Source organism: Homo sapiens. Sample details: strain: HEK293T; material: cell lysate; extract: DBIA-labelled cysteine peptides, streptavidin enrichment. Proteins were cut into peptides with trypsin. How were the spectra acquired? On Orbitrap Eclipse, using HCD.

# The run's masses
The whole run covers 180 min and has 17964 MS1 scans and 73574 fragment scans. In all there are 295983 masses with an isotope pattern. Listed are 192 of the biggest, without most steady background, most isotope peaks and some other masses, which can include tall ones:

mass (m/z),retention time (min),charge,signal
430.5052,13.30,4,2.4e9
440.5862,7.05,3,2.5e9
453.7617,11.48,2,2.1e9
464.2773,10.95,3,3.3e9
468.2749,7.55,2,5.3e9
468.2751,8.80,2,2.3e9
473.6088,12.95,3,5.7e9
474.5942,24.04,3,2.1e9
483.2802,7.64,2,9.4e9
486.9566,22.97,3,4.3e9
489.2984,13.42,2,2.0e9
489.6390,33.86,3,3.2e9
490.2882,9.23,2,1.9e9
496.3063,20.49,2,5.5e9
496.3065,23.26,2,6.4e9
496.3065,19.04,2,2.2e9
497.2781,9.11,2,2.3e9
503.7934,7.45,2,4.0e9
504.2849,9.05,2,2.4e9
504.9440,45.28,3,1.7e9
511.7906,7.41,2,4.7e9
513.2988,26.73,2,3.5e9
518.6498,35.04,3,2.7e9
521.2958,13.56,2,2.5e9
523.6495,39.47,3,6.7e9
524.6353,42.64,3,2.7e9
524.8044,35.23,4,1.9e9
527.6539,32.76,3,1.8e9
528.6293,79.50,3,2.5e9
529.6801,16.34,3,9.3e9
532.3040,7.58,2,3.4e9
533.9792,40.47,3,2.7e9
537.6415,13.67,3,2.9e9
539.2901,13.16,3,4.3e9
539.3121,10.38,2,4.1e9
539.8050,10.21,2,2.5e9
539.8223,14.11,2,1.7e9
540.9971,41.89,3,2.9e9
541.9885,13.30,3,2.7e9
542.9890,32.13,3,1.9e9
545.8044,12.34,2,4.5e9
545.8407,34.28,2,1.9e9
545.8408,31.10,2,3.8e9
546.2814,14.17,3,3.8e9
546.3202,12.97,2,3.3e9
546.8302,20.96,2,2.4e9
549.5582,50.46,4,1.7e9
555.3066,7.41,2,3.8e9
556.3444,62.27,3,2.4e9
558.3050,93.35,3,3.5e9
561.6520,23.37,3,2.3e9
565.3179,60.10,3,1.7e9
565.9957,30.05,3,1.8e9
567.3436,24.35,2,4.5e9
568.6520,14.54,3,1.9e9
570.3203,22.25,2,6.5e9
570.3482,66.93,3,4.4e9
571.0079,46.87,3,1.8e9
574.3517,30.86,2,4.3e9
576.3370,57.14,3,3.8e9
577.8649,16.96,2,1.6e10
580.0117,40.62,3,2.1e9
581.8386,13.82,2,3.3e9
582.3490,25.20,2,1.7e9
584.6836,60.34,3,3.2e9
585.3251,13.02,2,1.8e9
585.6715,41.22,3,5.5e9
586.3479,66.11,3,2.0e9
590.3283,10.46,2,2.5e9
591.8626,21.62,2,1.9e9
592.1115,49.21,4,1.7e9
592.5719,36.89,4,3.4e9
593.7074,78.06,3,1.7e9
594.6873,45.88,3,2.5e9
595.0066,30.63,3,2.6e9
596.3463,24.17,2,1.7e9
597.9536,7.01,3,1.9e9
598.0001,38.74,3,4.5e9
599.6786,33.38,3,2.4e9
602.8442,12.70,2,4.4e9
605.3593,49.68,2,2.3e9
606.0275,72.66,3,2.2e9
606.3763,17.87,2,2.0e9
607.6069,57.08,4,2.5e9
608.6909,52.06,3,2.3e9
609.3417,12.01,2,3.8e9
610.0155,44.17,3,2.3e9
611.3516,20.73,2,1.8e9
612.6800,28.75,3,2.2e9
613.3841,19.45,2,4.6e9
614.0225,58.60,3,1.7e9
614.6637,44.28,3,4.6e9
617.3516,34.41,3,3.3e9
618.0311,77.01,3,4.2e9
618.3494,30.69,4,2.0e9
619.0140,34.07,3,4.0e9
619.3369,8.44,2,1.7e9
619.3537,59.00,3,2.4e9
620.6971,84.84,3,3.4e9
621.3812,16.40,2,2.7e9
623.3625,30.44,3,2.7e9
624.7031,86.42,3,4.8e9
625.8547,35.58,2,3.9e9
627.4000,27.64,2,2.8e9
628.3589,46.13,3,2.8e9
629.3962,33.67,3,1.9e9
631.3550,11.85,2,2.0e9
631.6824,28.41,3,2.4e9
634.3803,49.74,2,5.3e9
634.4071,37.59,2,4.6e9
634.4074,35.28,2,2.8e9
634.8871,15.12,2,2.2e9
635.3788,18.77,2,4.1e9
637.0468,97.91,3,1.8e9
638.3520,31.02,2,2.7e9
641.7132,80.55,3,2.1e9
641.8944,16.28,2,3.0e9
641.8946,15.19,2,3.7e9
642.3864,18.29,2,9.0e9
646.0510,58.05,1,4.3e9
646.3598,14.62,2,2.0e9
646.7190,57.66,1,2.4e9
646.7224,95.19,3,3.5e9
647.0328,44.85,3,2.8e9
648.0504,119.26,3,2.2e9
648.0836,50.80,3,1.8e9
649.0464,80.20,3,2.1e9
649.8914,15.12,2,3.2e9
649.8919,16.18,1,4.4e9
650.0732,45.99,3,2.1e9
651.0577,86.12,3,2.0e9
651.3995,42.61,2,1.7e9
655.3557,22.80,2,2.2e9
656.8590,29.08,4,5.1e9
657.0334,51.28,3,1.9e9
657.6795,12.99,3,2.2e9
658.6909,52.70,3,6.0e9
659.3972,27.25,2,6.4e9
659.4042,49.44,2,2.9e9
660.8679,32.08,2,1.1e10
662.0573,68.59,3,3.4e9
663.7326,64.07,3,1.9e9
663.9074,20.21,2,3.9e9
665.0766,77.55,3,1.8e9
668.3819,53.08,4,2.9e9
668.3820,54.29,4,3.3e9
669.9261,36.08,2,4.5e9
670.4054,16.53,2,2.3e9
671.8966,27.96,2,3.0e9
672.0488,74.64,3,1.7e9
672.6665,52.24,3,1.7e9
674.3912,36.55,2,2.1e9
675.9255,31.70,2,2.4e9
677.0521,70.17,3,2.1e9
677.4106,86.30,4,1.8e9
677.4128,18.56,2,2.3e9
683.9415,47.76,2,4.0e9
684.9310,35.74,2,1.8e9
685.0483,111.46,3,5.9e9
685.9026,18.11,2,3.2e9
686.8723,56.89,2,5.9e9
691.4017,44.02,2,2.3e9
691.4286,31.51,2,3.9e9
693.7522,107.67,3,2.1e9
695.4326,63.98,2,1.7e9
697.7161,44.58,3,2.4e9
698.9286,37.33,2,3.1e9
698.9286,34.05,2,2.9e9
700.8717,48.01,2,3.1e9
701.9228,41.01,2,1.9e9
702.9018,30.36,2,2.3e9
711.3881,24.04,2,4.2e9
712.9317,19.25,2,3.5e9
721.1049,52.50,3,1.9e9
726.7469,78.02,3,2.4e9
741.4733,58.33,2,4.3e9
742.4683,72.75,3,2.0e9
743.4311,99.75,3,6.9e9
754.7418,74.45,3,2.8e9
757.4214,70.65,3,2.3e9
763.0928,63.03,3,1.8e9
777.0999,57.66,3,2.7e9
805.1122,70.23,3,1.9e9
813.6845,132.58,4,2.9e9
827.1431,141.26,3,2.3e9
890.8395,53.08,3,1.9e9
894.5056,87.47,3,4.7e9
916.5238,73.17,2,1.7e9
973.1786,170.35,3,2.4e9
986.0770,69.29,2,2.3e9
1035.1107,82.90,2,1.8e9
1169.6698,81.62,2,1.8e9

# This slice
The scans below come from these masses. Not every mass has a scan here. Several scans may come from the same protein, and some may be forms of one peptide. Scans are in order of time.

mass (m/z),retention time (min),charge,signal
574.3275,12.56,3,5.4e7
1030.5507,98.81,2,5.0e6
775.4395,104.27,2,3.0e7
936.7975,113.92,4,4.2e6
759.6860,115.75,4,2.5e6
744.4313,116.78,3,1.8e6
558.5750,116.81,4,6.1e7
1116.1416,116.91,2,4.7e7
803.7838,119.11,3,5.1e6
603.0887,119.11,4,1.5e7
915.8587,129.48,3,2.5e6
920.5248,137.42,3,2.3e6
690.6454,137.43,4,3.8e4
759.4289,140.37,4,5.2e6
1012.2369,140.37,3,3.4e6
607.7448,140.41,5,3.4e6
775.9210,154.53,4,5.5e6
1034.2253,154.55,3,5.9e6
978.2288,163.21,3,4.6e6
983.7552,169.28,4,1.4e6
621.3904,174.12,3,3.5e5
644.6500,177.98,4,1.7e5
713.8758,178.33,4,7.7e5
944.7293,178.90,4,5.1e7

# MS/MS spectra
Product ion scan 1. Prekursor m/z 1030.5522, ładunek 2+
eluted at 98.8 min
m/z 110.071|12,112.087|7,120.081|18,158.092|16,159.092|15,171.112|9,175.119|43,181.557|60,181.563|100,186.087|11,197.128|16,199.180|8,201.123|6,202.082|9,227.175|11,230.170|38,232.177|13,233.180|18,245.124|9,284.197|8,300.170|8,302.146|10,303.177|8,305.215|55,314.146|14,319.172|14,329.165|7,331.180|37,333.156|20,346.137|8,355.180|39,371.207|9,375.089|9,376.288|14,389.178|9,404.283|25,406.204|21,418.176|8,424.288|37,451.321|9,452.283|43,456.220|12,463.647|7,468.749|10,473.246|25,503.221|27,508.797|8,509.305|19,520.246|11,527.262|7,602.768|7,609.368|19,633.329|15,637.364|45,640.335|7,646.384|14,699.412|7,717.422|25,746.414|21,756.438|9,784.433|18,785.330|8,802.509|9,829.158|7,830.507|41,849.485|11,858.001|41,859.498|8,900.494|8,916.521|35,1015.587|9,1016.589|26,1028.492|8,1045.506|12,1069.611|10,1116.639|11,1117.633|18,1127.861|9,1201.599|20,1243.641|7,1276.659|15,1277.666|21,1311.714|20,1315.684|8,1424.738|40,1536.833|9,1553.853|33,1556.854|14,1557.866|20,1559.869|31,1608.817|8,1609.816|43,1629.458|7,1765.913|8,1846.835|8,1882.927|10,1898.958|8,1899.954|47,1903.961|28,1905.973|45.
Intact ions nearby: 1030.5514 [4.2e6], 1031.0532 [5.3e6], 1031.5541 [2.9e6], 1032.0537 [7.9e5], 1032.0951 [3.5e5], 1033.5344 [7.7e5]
Ion assignments:
112.087: imm(R-NH3)
120.081: imm(F)
158.092: y(1)-NH3
175.119: y(1)
245.124: y(2)-NH3
284.197: internal GIL
302.146: y(3)-NH3
305.215: intact tag
319.172: y(3)
333.156: internal GQF
346.137: internal NSGS
389.178: y(4)-NH3
406.204: y(4)
418.176: internal C[Carbamidomethyl]TVG
424.288: a(1)
452.283: b(1)
503.221: y(5)-NH3
509.305: b(2)
520.246: y(5)
609.368: a(3)
633.329: y(6)
637.364: b(3)
746.414: y(7)
756.438: a(4)
784.433: b(4)
859.498: y(8)
916.521: y(9)
1015.587: y(10)
1028.492: b(6)-NH3
1045.506: b(6)
1116.639: y(11)
1201.599: b(8)
1276.659: y(12)
1277.666: y(12) M+1
1608.817: y(15)
Possible identities:
1. [TMTpro]-FGQFC[Carbamidomethyl]TVGILINSGSR (99%)
From: Mitochondrial-processing peptidase subunit alpha (PMPCA, Q10713)

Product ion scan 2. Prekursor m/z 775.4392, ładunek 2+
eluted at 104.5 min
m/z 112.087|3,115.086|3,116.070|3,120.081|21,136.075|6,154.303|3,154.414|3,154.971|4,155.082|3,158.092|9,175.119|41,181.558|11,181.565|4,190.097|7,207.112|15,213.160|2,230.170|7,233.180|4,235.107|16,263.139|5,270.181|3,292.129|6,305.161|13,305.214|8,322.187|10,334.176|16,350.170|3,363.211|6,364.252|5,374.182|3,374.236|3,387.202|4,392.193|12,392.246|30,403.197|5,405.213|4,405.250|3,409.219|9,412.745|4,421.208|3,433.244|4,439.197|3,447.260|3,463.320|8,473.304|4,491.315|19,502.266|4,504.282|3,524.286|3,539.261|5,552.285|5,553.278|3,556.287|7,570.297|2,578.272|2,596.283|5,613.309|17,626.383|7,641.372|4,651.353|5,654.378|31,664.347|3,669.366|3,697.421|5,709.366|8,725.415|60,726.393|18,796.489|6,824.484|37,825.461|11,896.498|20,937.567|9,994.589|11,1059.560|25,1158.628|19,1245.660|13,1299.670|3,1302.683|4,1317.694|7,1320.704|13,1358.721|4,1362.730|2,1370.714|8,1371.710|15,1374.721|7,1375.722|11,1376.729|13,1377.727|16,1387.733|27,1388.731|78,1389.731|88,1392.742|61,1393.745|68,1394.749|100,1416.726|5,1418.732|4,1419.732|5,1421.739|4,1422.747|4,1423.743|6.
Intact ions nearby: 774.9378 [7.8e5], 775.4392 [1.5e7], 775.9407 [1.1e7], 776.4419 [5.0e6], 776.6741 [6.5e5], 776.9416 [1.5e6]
Ion assignments:
112.087: imm(R-NH3)
120.081: imm(F)
136.075: imm(Y)
158.092: y(1)-NH3
175.119: y(1)
270.181: internal VLG
292.129: internal GFS
305.161: y(2)-NH3
305.214: intact tag
322.187: y(2)
334.176: internal VYA
364.252: a(1)
392.193: y(3)-NH3
392.246: b(1)
405.213: internal LGFS
409.219: y(3)
433.244: internal VYAV
439.197: internal GFSF
447.260: internal YAVL
463.320: a(2)
473.304: b(2)-H2O
491.315: b(2)
539.261: y(4)-NH3
556.287: y(4)
596.283: y(5)-NH3
613.309: y(5)
626.383: a(3)
654.378: b(3)
697.421: a(4)
709.366: y(6)-NH3
725.415: b(4)
726.393: y(6)
796.489: a(5)
824.484: b(5)
825.461: y(7)
896.498: y(8)
937.567: b(6)
994.589: b(7)
1059.560: y(9)
1158.628: y(10)
Possible identities:
1. [TMTpro]-SVYAVLGFSFR (99%)
From: Threonine--tRNA ligase, mitochondrial (TARS2, Q9BW92)

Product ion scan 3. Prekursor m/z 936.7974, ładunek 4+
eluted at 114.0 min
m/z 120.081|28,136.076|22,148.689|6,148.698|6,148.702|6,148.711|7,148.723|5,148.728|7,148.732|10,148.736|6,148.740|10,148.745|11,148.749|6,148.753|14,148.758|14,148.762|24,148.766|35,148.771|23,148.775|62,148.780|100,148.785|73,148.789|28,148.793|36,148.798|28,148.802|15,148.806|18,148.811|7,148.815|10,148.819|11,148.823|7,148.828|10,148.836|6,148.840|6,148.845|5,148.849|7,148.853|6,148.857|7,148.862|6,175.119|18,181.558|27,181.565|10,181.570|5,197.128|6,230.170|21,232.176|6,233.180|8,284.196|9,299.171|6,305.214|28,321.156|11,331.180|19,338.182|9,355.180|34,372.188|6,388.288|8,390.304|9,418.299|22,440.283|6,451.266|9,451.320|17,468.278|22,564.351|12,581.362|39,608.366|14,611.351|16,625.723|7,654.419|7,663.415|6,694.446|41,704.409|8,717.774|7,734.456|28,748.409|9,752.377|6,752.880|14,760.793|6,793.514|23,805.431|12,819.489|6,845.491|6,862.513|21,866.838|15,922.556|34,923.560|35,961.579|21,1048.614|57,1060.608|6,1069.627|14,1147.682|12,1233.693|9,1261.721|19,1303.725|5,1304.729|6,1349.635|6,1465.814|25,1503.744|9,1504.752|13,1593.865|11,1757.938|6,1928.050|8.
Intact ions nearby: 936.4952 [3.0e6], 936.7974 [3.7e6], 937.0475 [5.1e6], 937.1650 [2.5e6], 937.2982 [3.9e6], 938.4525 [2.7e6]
Ion assignments:
120.081: imm(F)
136.076: imm(Y)
175.119: y(1)
284.196: internal GII
299.171: internal QGI
305.214: intact tag
321.156: y(2)-NH3
338.182: y(2)
372.188: internal SVQG
390.304: a(1)
418.299: b(1)
451.266: y(3)
564.351: y(4)
581.362: b(2)
608.366: b(5)^2
625.723: b(9)^3
663.415: b(10)^3
717.774: b(11)^3
734.456: y(6)
845.491: y(7)-NH3
862.513: y(7)
961.579: y(8)
1048.614: y(9)
1147.682: y(10)
1261.721: y(11)
1465.814: y(13)
1593.865: y(14)
Possible identities:
1. [TMTpro]-IYK[TMTpro]SDGIK[TMTpro]GLYQGFNVSVQGIIIYR (99%)
From: ADP/ATP translocase 2 (SLC25A5, P05141)

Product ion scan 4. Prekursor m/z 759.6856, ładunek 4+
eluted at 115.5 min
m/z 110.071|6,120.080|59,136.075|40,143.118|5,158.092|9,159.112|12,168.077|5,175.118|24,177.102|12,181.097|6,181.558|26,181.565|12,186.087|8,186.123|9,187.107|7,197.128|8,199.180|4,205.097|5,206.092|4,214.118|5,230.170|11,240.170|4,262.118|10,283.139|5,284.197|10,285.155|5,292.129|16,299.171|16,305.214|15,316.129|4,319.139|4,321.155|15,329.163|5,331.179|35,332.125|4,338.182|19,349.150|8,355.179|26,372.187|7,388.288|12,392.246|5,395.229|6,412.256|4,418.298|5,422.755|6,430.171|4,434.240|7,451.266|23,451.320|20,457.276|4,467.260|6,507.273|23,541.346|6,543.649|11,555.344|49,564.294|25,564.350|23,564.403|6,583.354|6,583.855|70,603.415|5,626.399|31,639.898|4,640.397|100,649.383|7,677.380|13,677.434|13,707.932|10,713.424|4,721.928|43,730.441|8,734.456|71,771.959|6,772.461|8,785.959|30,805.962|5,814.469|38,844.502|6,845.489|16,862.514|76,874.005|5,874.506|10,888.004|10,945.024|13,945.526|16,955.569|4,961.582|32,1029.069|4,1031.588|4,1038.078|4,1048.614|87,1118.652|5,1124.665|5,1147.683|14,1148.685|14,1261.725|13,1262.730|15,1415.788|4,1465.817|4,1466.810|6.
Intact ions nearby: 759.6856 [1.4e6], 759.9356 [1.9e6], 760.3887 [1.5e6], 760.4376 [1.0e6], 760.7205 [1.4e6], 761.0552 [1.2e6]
Against scan 3, this peptide measures about 708.45 Da lighter. Recurring here: that scan's y(4), y(6), y(7), y(8), y(9), y(10), y(11) and y(13).
Ion assignments:
120.080: imm(F)
136.075: imm(Y)
158.092: y(1)-NH3
159.112: internal VS-CO
175.118: y(1)
177.102: internal GF-CO
186.087: internal QG
186.123: internal NV-CO
187.107: internal VS
205.097: internal GF
214.118: internal NV
262.118: internal FN
284.197: internal GII
285.155: internal VQG
292.129: internal YQ
299.171: internal QGI
305.214: intact tag
319.139: internal GFN
321.155: y(2)-NH3
338.182: y(2)
349.150: internal YQG
372.187: internal SVQG
392.246: b(1)
412.256: internal QGII
434.240: y(3)-NH3
451.266: y(3)
507.273: b(2)
555.344: b(5)^2
564.294: b(3)
564.350: y(4)
583.855: b(6)^2
603.415: internal GIK[TMTpro]
640.397: b(7)^2
649.383: a(4)
677.380: b(4)
677.434: y(5)
721.928: b(8)^2
734.456: y(6)
785.959: b(9)^2
805.962: b(10)-NH3^2
814.469: b(10)^2
845.489: y(7)-NH3
862.514: y(7)
888.004: b(11)^2
945.024: b(12)^2
945.526: b(12)^2 M+1
961.582: y(8)
1029.069: b(14)-H2O^2
1031.588: y(9)-NH3
1038.078: b(14)^2
1048.614: y(9)
1147.683: y(10)
1148.685: b(6)-H2O
1261.725: y(11)
1262.730: y(11) M+1
1465.817: y(13)
1466.810: y(13) M+1
Possible identities:
1. [TMTpro]-SDGIK[TMTpro]GLYQGFNVSVQGIIIYR (99%)
From: ADP/ATP translocase 2 (SLC25A5, P05141)

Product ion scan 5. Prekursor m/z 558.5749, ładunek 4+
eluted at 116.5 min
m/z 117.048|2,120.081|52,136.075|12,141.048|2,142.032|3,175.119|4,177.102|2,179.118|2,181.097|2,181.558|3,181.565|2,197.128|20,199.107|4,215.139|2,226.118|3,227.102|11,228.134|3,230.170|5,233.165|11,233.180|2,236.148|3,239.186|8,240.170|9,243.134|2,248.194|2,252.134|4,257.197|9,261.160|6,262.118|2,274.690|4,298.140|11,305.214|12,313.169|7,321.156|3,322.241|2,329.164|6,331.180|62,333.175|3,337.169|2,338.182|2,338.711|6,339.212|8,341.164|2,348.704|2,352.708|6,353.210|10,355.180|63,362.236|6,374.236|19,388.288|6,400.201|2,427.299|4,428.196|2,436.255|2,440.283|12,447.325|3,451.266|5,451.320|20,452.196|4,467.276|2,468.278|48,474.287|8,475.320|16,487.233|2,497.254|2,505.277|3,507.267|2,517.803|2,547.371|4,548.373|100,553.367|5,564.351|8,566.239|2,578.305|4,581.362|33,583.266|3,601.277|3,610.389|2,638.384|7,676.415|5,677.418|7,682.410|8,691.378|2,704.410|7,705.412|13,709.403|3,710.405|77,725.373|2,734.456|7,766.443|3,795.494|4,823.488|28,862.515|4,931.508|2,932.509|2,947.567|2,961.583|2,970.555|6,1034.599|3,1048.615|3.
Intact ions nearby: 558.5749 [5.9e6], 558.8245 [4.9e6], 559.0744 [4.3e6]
Against scan 4, the neutral mass is about 804.44 Da lighter. Recurring here: scan 4's y(1), y(2), y(3), y(4), y(6), y(7), y(8) and y(9).
Ion assignments:
120.081: imm(F)
136.075: imm(Y)
175.119: y(1)
305.214: intact tag
321.156: y(2)-NH3
338.182: y(2)
362.236: b(1)
447.325: a(2)
451.266: y(3)
475.320: b(2)
564.351: y(4)
610.389: a(3)
638.384: b(3)
734.456: y(6)
766.443: b(4)
862.515: y(7)
961.583: y(8)
1048.615: y(9)
Possible identities:
1. [TMTpro]-GLYQGFNVSVQGIIIYR (90%)
From: ADP/ATP translocase 2 (SLC25A5, P05141) (or a close relative)

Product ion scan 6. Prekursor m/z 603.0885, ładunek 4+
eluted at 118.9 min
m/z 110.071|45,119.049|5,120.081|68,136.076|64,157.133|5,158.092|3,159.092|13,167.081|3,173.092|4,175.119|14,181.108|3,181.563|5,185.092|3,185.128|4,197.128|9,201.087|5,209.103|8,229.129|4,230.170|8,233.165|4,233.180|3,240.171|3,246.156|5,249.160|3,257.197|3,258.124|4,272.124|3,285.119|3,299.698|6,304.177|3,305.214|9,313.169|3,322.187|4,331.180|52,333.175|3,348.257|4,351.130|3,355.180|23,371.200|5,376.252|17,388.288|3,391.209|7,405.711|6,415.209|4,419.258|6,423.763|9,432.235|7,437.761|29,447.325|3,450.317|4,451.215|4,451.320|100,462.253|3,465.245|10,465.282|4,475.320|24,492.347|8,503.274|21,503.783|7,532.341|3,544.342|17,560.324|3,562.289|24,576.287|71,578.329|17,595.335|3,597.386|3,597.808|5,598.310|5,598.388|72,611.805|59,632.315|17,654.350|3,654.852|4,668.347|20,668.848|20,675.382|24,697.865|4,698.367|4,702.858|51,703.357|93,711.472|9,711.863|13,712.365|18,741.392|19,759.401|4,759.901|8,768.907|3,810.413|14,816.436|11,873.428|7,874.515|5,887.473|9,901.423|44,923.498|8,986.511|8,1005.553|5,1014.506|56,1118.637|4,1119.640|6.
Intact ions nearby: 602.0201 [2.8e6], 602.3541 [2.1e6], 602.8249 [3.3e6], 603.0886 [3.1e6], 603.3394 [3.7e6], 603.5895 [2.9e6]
Ion assignments:
110.071: imm(H)
120.081: imm(F)
136.076: imm(Y)
157.133: internal AL-CO
181.108: internal HA-CO
185.128: internal AL
209.103: internal HA
299.698: y(2)^2
305.214: intact tag
322.187: internal IHA
451.320: y(1)
465.245: b(1)
560.324: b(2)-H2O
576.287: b(6)^2
578.329: b(2)
598.388: y(2)
611.805: b(7)^2
668.347: b(8)^2
668.848: b(8)^2 M+1
702.858: b(9)-H2O^2
711.472: y(3)
711.863: b(9)^2
712.365: b(9)^2 M+1
741.392: b(3)
759.401: b(10)-H2O^2
873.428: a(4)
901.423: b(4)
986.511: a(5)
1014.506: b(5)
Possible identities:
1. [TMTpro]-C[Carbamidomethyl]IYC[Carbamidomethyl]IHALSLYLFK[TMTpro] (99%)
From: Ras GTPase-activating-like protein IQGAP1 (IQGAP1, P46940)

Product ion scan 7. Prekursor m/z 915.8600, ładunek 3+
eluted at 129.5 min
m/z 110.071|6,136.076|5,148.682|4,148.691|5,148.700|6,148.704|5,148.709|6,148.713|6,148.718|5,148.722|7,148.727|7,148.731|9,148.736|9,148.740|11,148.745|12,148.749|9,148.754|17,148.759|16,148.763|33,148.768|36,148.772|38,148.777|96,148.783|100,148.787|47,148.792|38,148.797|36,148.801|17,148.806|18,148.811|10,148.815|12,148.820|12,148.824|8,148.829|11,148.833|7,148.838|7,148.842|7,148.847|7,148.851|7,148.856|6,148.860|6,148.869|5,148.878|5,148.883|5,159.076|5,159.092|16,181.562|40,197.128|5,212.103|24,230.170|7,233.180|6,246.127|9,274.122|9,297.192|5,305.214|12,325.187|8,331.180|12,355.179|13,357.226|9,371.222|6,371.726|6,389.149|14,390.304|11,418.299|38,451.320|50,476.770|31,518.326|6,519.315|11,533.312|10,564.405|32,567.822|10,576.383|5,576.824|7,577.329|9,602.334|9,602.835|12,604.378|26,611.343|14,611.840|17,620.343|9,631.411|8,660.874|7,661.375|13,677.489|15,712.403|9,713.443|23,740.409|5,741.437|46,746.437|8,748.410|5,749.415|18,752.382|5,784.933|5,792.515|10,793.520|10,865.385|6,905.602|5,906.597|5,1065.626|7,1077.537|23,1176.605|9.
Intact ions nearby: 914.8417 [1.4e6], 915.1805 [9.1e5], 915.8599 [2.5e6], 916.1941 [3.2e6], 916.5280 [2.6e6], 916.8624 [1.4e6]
Ion assignments:
110.071: imm(H)
159.092: imm(W)
305.214: intact tag
325.187: internal PNI
371.222: b(3)^2
389.149: internal C[Carbamidomethyl]LD
390.304: a(1)
418.299: b(1)
451.320: y(1)
476.770: b(5)^2
533.312: b(6)^2
564.405: y(2)
567.822: b(7)-H2O^2
576.383: a(2)
576.824: b(7)^2
577.329: b(7)^2 M+1
604.378: b(2)
611.343: b(8)-H2O^2
611.840: b(8)-H2O^2 M+1
620.343: b(8)^2
660.874: b(9)-H2O^2
677.489: y(3)
713.443: a(3)
741.437: b(3)
792.515: y(4)
905.602: y(5)
1065.626: b(6)
Possible identities:
1. [TMTpro]-IWHPNISSVTGAIC[Carbamidomethyl]LDILK[TMTpro] (99%)
From: Ubiquitin-conjugating enzyme E2 K (UBE2K, P61086)

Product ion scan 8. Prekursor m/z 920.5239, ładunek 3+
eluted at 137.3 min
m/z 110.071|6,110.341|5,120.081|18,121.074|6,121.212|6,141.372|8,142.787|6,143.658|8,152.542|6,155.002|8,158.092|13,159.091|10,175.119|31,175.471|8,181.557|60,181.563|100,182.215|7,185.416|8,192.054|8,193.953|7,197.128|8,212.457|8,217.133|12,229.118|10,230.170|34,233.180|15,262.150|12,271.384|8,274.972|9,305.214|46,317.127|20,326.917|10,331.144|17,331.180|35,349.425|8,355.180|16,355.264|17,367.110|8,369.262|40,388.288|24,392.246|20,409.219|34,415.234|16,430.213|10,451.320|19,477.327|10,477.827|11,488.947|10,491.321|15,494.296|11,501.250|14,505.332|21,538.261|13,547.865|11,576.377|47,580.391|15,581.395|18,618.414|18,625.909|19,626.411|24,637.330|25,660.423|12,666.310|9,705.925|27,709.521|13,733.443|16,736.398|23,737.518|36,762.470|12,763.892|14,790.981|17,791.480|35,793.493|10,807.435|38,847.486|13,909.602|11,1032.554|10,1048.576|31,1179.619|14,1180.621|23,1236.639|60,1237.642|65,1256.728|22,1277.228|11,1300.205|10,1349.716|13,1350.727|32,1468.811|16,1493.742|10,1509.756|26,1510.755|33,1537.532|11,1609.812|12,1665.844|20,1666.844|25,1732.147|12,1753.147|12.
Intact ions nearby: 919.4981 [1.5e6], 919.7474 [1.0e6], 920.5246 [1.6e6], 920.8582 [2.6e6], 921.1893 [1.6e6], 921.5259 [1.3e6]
Ion assignments:
120.081: imm(F)
158.092: y(1)-NH3
175.119: y(1)
262.150: y(2)
305.214: intact tag
317.127: internal GVC[Carbamidomethyl]
331.144: internal C[Carbamidomethyl]LG
369.262: b(1)^2
409.219: y(3)
415.234: internal PFLG
430.213: internal LGVC[Carbamidomethyl]
491.321: b(3)^2
538.261: y(4)
547.865: b(4)^2
576.377: b(5)^2
625.909: b(6)^2
626.411: b(6)^2 M+1
637.330: y(5)
705.925: b(7)^2
709.521: a(1)
736.398: y(6)
737.518: b(1)
762.470: b(8)^2
790.981: b(9)^2
807.435: y(7)
847.486: b(10)-H2O^2
1048.576: y(9)
1179.619: y(10)
1236.639: y(11)
1237.642: y(11) M+1
1349.716: y(12)
1509.756: y(13)
1510.755: y(13) M+1
1665.844: y(15)
1666.844: y(15) M+1
Possible identities:
1. [TMTpro]-K[TMTpro]PFLGVC[Carbamidomethyl]LGMQLAVVEFSR (99%)
From: CTP synthase 1 (CTPS1, P17812)

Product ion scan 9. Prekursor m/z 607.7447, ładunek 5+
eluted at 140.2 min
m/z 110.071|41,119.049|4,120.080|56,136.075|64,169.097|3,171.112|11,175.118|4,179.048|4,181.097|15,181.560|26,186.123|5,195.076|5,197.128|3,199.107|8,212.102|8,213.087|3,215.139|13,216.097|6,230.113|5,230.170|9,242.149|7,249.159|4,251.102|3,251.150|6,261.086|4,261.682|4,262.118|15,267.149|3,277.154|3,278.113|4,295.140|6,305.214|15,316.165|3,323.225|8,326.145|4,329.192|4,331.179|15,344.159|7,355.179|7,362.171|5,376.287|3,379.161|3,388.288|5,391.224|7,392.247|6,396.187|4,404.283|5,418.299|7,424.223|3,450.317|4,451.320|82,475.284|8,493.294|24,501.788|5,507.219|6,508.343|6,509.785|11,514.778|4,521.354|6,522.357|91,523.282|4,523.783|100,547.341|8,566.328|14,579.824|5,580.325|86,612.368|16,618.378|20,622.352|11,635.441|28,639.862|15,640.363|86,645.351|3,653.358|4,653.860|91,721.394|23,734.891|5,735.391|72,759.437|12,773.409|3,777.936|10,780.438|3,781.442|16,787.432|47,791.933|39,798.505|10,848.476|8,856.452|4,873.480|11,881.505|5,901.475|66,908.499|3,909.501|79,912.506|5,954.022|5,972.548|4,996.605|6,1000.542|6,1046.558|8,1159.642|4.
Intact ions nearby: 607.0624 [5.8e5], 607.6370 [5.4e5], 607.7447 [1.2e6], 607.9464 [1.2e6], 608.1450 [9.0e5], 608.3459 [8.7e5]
Ion assignments:
110.071: imm(H)
120.080: imm(F)
136.075: imm(Y)
171.112: internal PT-CO
181.097: internal PT-H2O
199.107: internal PT
212.102: internal NP
216.097: internal TN
230.113: internal QT
242.149: internal LQ
249.159: internal YL-CO
251.150: internal HL
261.682: y(2)^2
277.154: internal YL
305.214: intact tag
326.145: internal QTN-H2O
344.159: internal QTN
362.171: internal PTY
418.299: b(1)
424.223: internal LFY
451.320: y(1)
514.778: b(6)-H2O^2
522.357: y(2)
523.783: b(6)^2
547.341: b(2)
580.325: b(7)^2
618.378: b(3)
635.441: y(3)
645.351: b(8)-NH3^2
653.860: b(8)^2
735.391: b(9)^2
781.442: b(4)
791.933: b(10)^2
798.505: y(4)
848.476: b(11)^2
881.505: a(5)
909.501: b(5)
912.506: b(12)^2
954.022: b(13)-H2O^2
996.605: y(6)
1046.558: b(6)
1159.642: b(7)
Possible identities:
1. [TMTpro]-LEAYQHLFYLLQTNPTYLAK[TMTpro] (99%)
From: Ras GTPase-activating-like protein IQGAP1 (IQGAP1, P46940)

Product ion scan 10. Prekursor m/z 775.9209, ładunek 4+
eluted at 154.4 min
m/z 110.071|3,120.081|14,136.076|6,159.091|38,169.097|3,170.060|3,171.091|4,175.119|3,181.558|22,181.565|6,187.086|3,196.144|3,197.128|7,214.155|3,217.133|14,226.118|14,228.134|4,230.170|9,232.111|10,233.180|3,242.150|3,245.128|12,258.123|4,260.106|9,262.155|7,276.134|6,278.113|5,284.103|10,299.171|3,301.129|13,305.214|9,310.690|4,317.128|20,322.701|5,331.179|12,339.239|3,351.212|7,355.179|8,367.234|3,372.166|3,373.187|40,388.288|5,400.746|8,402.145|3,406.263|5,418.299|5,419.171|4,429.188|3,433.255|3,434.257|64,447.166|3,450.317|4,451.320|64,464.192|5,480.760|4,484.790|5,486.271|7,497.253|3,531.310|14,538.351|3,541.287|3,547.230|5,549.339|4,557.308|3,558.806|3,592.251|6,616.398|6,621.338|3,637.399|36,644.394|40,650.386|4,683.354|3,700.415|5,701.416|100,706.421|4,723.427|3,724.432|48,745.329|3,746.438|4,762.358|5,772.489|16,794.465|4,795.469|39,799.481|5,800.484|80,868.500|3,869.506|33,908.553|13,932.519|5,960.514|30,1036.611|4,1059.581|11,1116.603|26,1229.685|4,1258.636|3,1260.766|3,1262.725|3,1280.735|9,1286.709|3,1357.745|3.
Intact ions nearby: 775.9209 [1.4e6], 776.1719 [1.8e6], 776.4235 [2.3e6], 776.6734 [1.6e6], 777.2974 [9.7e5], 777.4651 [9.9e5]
Ion assignments:
120.081: imm(F)
136.076: imm(Y)
159.091: imm(W)
214.155: internal QI-CO
217.133: internal PF-CO
228.134: internal GIG
232.111: internal VC[Carbamidomethyl]-CO
242.150: internal QI
245.128: internal PF
258.123: internal AW
260.106: internal VC[Carbamidomethyl]
276.134: internal FQ
278.113: internal NY
299.171: internal GIGA
301.129: internal WN
305.214: intact tag
310.690: y(2)-NH3^2
317.128: internal GVC[Carbamidomethyl]
367.234: internal PLGV
372.166: internal AWN
373.187: internal PFQ
406.263: a(1)
429.188: internal GAWN
434.257: b(1)
451.320: y(1)
464.192: internal WNY
486.271: internal PFQI
531.310: b(2)
557.308: internal PFQIA
616.398: a(3)
637.399: y(2)
644.394: b(3)
701.416: b(4)
706.421: y(3)-H2O
724.432: y(3)
772.489: a(5)
795.469: y(4)
800.484: b(5)
908.553: y(5)
932.519: a(6)
960.514: b(6)
1036.611: y(6)
1059.581: b(7)
1116.603: b(8)
1229.685: b(9)
1262.725: y(8)-H2O
1280.735: y(8)
1286.709: b(10)
1357.745: b(11)
Possible identities:
1. [TMTpro]-EPLGVC[Carbamidomethyl]VGIGAWNYPFQIASWK[TMTpro] (99%)
From: 4-trimethylaminobutyraldehyde dehydrogenase (ALDH9A1, P49189)

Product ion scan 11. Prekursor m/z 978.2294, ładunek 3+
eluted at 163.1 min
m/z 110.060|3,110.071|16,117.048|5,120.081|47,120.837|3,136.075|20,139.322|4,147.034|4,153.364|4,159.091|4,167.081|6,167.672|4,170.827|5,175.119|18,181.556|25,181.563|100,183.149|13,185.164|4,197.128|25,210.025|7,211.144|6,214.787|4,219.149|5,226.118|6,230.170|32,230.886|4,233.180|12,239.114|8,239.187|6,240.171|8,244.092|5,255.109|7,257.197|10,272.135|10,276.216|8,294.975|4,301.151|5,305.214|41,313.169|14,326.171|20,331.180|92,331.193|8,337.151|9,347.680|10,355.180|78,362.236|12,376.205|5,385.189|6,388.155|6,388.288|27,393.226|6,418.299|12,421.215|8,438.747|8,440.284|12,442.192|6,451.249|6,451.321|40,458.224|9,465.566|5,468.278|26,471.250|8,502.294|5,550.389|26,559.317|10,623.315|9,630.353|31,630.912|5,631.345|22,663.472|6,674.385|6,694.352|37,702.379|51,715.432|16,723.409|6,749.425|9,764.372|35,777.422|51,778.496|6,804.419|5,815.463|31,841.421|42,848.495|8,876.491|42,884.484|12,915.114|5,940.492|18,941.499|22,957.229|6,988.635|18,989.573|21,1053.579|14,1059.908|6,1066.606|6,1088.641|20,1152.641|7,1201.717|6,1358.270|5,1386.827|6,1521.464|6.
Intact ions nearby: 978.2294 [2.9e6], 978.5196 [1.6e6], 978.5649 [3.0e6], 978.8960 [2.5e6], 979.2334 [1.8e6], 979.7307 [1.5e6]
Ion assignments:
120.081: imm(F)
136.075: imm(Y)
305.214: intact tag
362.236: b(1)
502.294: b(3)-CH4SO
559.317: b(4)-CH4SO
623.315: b(4)
630.353: b(5)-CH4SO
630.912: y(5)^2
694.352: b(5)
715.432: y(3)
777.422: b(6)-CH4SO
841.421: b(6)
876.491: b(7)-CH4SO
940.492: b(7)
941.499: b(7) M+1
989.573: b(8)-CH4SO
1053.579: b(8)
1088.641: b(9)-CH4SO
1152.641: b(9)
Possible identities:
1. [TMTpro]-GM[Oxidation]GGAFVLVLYDEIK[TMTpro]K[TMTpro]YT (90%)
From: ADP/ATP translocase 2 (SLC25A5, P05141)

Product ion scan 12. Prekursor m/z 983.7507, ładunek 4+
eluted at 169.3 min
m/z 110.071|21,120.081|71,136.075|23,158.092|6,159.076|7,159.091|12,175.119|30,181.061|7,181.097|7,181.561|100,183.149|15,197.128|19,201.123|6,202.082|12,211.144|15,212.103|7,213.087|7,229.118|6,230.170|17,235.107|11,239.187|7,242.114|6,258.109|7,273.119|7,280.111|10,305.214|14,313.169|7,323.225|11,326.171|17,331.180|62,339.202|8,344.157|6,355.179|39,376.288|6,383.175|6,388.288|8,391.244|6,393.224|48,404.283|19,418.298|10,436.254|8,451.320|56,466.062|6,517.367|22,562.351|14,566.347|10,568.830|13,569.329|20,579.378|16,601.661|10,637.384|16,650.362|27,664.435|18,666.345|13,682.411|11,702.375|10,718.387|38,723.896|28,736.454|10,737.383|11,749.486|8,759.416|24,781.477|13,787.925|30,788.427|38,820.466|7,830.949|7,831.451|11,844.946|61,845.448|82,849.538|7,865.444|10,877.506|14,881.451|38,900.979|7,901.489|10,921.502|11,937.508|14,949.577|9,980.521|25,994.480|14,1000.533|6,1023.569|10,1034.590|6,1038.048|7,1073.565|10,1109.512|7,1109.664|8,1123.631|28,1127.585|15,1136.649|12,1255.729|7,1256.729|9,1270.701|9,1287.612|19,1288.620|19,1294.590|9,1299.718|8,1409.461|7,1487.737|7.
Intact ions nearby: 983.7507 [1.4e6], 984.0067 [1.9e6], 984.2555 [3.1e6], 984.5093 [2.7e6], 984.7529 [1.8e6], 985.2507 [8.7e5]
Ion assignments:
120.081: imm(F)
136.075: imm(Y)
158.092: y(1)-NH3
159.091: imm(W)
175.119: y(1)
202.082: internal SGG
273.119: internal ASGG
305.214: intact tag
326.171: internal PLD
393.224: y(3)
568.830: b(6)^2
650.362: b(7)^2
718.387: y(6)
723.896: b(8)^2
759.416: b(9)^2
787.925: b(10)^2
788.427: b(10)^2 M+1
820.466: b(4)-NH3
844.946: b(11)^2
845.448: b(11)^2 M+1
881.451: y(7)
901.489: b(12)^2
980.521: y(8)
1023.569: b(5)
1127.585: y(9)
1136.649: b(6)
1287.612: y(10)
1288.620: y(10) M+1
1299.718: b(7)
1487.737: y(12)
Possible identities:
1. [TMTpro]-RTQFWLYFAGNLASGGAAGATSLC[Carbamidomethyl]FVYPLDFAR (99%)
From: ADP/ATP translocase 2 (SLC25A5, P05141)
Another precursor seems to contribute: [TMTpro]-VIFSGSLDFFSDSFFNSAVQK[TMTpro], charge 3, m/z 984.19; its peaks: y(1) 451.320, b(2) 517.367, y(2) 579.378, b(3) 664.435, y(4) 749.486, b(8) 1123.631, b(9) 1270.701

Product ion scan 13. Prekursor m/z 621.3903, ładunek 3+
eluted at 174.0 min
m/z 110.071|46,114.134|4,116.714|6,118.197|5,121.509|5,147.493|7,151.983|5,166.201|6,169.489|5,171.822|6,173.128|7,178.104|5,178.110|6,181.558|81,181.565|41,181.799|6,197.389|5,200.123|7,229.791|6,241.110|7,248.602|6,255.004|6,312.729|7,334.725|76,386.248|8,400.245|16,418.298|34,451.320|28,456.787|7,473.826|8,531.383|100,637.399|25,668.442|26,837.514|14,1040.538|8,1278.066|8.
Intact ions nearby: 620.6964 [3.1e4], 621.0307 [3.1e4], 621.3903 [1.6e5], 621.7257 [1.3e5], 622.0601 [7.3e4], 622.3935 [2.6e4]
Ion assignments:
110.071: imm(H)
334.725: b(3)^2
400.245: b(4)^2
418.298: b(1)
451.320: y(1)
456.787: b(5)^2
531.383: b(2)
637.399: y(2)
668.442: b(3)
837.514: y(4)
Possible identities:
1. [TMTpro]-LLHMLLSLWK[TMTpro] (95%)
From: Codanin-1 (CDAN1, Q8IWY9)

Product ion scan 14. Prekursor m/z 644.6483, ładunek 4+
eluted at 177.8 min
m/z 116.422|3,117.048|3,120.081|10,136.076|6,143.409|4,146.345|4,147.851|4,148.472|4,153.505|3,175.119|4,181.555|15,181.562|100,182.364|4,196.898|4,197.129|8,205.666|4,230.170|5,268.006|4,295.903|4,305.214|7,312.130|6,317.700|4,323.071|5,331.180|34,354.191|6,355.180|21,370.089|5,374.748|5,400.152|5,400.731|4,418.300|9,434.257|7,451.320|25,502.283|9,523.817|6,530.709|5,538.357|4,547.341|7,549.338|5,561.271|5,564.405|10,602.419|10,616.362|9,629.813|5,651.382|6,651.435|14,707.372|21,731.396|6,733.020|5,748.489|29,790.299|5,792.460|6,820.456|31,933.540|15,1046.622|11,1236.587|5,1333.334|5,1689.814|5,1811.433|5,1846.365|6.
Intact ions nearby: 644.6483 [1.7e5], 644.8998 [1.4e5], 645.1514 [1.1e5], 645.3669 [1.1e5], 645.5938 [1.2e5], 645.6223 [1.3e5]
Ion assignments:
305.214: intact tag
374.748: y(4)^2
434.257: b(1)
451.320: y(1)
547.341: b(2)
564.405: y(2)
651.435: y(3)
707.372: b(3)
748.489: y(4)
792.460: a(4)
820.456: b(4)
933.540: b(5)
1046.622: b(6)
Possible identities:
1. [TMTpro]-ELC[Carbamidomethyl]LLLLNQSLLLPSLK[TMTpro] (99%)
From: NBAS subunit of NRZ tethering complex (NBAS, A2RRP1)

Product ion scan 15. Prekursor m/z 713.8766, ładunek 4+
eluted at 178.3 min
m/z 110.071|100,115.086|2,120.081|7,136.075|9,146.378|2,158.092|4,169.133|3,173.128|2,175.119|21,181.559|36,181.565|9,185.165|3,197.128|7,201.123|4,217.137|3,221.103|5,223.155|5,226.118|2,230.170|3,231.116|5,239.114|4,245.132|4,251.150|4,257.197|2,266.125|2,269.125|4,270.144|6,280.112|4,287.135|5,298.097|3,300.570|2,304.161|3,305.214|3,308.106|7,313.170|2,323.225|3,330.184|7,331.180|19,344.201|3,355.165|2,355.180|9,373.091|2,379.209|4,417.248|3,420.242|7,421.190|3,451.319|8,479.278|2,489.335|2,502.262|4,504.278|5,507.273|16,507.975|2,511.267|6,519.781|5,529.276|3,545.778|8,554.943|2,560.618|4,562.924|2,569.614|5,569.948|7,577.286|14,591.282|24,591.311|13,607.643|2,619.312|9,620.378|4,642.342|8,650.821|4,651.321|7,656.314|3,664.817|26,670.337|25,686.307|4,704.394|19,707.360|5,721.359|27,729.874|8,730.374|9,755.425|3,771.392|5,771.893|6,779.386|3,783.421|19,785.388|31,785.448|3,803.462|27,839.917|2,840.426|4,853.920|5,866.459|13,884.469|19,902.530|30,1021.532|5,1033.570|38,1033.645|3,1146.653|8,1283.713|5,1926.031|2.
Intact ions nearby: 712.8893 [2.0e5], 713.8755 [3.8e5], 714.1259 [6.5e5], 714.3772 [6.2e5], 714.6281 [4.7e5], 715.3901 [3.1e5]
Ion assignments:
110.071: imm(H)
120.081: imm(F)
136.075: imm(Y)
158.092: y(1)-NH3
173.128: internal LS-CO
175.119: y(1)
201.123: internal LS
217.137: internal LM-CO
221.103: internal TH-H2O
223.155: internal HL-CO
231.116: internal MV
239.114: internal TH
245.132: internal LM
251.150: internal HL
266.125: internal QH
280.112: internal C[Carbamidomethyl]F-CO
287.135: y(2)-NH3
298.097: internal HC[Carbamidomethyl]
304.161: y(2)
305.214: intact tag
308.106: internal C[Carbamidomethyl]F
330.184: internal MVV
344.201: internal LMV
379.209: internal LQH
417.248: y(3)
420.242: b(1)
421.190: internal C[Carbamidomethyl]FL
479.278: a(2)
502.262: b(6)-H2O^2
504.278: y(4)
507.273: b(2)
511.267: b(6)^2
569.614: b(11)^3
569.948: b(11)^3 M+1
591.282: b(7)^2
591.311: y(5)
642.342: a(3)
664.817: b(8)^2
670.337: b(3)
704.394: y(6)
721.359: b(9)^2
755.425: a(4)
783.421: b(4)
785.388: b(10)^2
785.448: y(7)-H2O
803.462: y(7)
853.920: b(11)^2
866.459: b(5)-H2O
884.469: b(5)
902.530: y(8)
1021.532: b(6)
1033.570: y(9)
1146.653: y(10)
1283.713: y(11)
Possible identities:
1. [TMTpro]-DSYLTHC[Carbamidomethyl]FLQHLMVVLSSLER (99%)
From: Nischarin (NISCH, Q9Y2I1)

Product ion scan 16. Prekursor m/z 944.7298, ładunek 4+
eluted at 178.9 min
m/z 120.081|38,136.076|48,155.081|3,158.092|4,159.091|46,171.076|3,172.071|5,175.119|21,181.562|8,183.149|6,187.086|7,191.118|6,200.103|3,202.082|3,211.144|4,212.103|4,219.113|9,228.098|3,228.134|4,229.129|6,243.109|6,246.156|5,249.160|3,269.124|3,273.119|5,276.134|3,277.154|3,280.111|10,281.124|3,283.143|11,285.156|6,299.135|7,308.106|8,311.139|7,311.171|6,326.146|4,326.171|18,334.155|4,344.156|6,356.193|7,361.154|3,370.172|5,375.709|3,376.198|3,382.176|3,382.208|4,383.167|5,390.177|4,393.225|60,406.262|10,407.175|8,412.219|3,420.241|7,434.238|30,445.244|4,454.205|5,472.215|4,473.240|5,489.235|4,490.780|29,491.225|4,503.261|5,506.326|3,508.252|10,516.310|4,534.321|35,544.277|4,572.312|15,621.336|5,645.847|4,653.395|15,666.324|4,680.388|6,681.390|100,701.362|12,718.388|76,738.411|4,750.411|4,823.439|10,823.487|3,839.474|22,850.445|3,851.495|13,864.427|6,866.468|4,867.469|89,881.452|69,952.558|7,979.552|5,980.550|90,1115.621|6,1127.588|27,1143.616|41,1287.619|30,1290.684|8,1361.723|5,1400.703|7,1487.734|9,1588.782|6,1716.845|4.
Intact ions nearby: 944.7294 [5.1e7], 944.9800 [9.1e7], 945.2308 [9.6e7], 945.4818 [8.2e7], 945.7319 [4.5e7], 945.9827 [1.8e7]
Against scan 12, the neutral mass is about 156.08 Da lighter. Shared peaks include scan 12's y(1), y(3), y(6), y(7), y(9), y(10) and y(12). Shifted by that mass: that scan's b(5) to 867.469 (b(4) here), b(6) to 980.550 (b(5) here), b(7) to 1143.616 (b(6) here).
Ion assignments:
120.081: imm(F)
136.076: imm(Y)
158.092: y(1)-NH3
159.091: imm(W)
172.071: internal GN
175.119: y(1)
183.149: internal PL-CO
191.118: internal FA-CO
200.103: internal GAA
202.082: internal SGG
211.144: internal PL
219.113: internal FA
228.134: internal NL
229.129: y(2)-NH3
243.109: internal AGN
246.156: y(2)
249.160: internal LY-CO
273.119: internal ASGG
276.134: internal QF
277.154: internal LY
280.111: internal C[Carbamidomethyl]F-CO
283.143: internal YF-CO
285.156: internal GNL
308.106: internal C[Carbamidomethyl]F
311.139: internal YF
311.171: y(5)^2
326.171: internal PLD
334.155: internal FW
356.193: internal AGNL
361.154: internal SLC[Carbamidomethyl]
376.198: y(3)-NH3
382.176: internal YFA
390.177: internal FAGN
393.225: y(3)
406.262: b(1)
407.175: internal C[Carbamidomethyl]FV
473.240: internal PLDF
489.235: internal YPLD
491.225: y(4)-NH3
506.326: a(2)
508.252: y(4)
516.310: b(2)-H2O
534.321: b(2)
544.277: internal PLDFA
621.336: y(5)
653.395: a(3)
681.390: b(3)
701.362: y(6)-NH3
718.388: y(6)
839.474: a(4)
850.445: b(4)-NH3
864.427: y(7)-NH3
867.469: b(4)
881.452: y(7)
952.558: a(5)
980.550: b(5)
1115.621: a(6)
1127.588: y(9)
1143.616: b(6)
1287.619: y(10)
1290.684: b(7)
1361.723: b(8)
1400.703: y(11)
1487.734: y(12)
1588.782: y(13)
1716.845: y(15)
Possible identities:
1. [TMTpro]-TQFWLYFAGNLASGGAAGATSLC[Carbamidomethyl]FVYPLDFAR (99%)
From: ADP/ATP translocase 2 (SLC25A5, P05141)

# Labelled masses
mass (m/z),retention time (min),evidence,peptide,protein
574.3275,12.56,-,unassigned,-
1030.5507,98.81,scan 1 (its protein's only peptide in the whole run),[TMTpro]-FGQFC[Carbamidomethyl]TVGILINSGSR,PMPCA (rests on one peptide)
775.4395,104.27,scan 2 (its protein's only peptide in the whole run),[TMTpro]-SVYAVLGFSFR,TARS2 (rests on one peptide)
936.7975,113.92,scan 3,[TMTpro]-IYK[TMTpro]SDGIK[TMTpro]GLYQGFNVSVQGIIIYR,SLC25A5
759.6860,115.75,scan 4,[TMTpro]-SDGIK[TMTpro]GLYQGFNVSVQGIIIYR,SLC25A5
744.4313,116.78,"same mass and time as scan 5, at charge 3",[TMTpro]-GLYQGFNVSVQGIIIYR,SLC25A5 (or a close relative)
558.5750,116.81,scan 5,[TMTpro]-GLYQGFNVSVQGIIIYR,SLC25A5 (or a close relative)
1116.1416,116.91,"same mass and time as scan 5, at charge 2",[TMTpro]-GLYQGFNVSVQGIIIYR,SLC25A5 (or a close relative)
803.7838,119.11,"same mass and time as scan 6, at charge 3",[TMTpro]-C[Carbamidomethyl]IYC[Carbamidomethyl]IHALSLYLFK[TMTpro],IQGAP1
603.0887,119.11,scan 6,[TMTpro]-C[Carbamidomethyl]IYC[Carbamidomethyl]IHALSLYLFK[TMTpro],IQGAP1
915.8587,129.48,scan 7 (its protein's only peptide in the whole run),[TMTpro]-IWHPNISSVTGAIC[Carbamidomethyl]LDILK[TMTpro],UBE2K (rests on one peptide)
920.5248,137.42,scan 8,[TMTpro]-K[TMTpro]PFLGVC[Carbamidomethyl]LGMQLAVVEFSR,CTPS1
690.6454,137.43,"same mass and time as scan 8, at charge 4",[TMTpro]-K[TMTpro]PFLGVC[Carbamidomethyl]LGMQLAVVEFSR,CTPS1
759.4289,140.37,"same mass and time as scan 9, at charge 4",[TMTpro]-LEAYQHLFYLLQTNPTYLAK[TMTpro],IQGAP1
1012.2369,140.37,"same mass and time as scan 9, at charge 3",[TMTpro]-LEAYQHLFYLLQTNPTYLAK[TMTpro],IQGAP1
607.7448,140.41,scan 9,[TMTpro]-LEAYQHLFYLLQTNPTYLAK[TMTpro],IQGAP1
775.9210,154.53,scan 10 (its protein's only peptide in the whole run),[TMTpro]-EPLGVC[Carbamidomethyl]VGIGAWNYPFQIASWK[TMTpro],ALDH9A1 (rests on one peptide)
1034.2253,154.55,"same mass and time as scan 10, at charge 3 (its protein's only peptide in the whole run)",[TMTpro]-EPLGVC[Carbamidomethyl]VGIGAWNYPFQIASWK[TMTpro],ALDH9A1 (rests on one peptide)
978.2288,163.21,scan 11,[TMTpro]-GM[Oxidation]GGAFVLVLYDEIK[TMTpro]K[TMTpro]YT,SLC25A5
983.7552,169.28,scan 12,[TMTpro]-RTQFWLYFAGNLASGGAAGATSLC[Carbamidomethyl]FVYPLDFAR,SLC25A5
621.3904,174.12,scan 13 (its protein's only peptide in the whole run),[TMTpro]-LLHMLLSLWK[TMTpro],CDAN1 (rests on one peptide)
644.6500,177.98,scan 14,[TMTpro]-ELC[Carbamidomethyl]LLLLNQSLLLPSLK[TMTpro],NBAS
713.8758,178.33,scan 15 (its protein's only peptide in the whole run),[TMTpro]-DSYLTHC[Carbamidomethyl]FLQHLMVVLSSLER,NISCH (rests on one peptide)
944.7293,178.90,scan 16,[TMTpro]-TQFWLYFAGNLASGGAAGATSLC[Carbamidomethyl]FVYPLDFAR,SLC25A5

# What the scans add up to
- Scans 3, 4, 5, 11, 12 and 16: 6 peptides of ADP/ATP translocase 2 (SLC25A5, P05141). These scans cover residues 106-138, 164-188 and 281-298 of its 298 residues. 1 of the peptides could also come from a close relative.
- Scans 6 and 9: 2 peptides of Ras GTPase-activating-like protein IQGAP1 (IQGAP1, P46940). These scans cover residues 148-161 and 969-988 of its 1657 residues.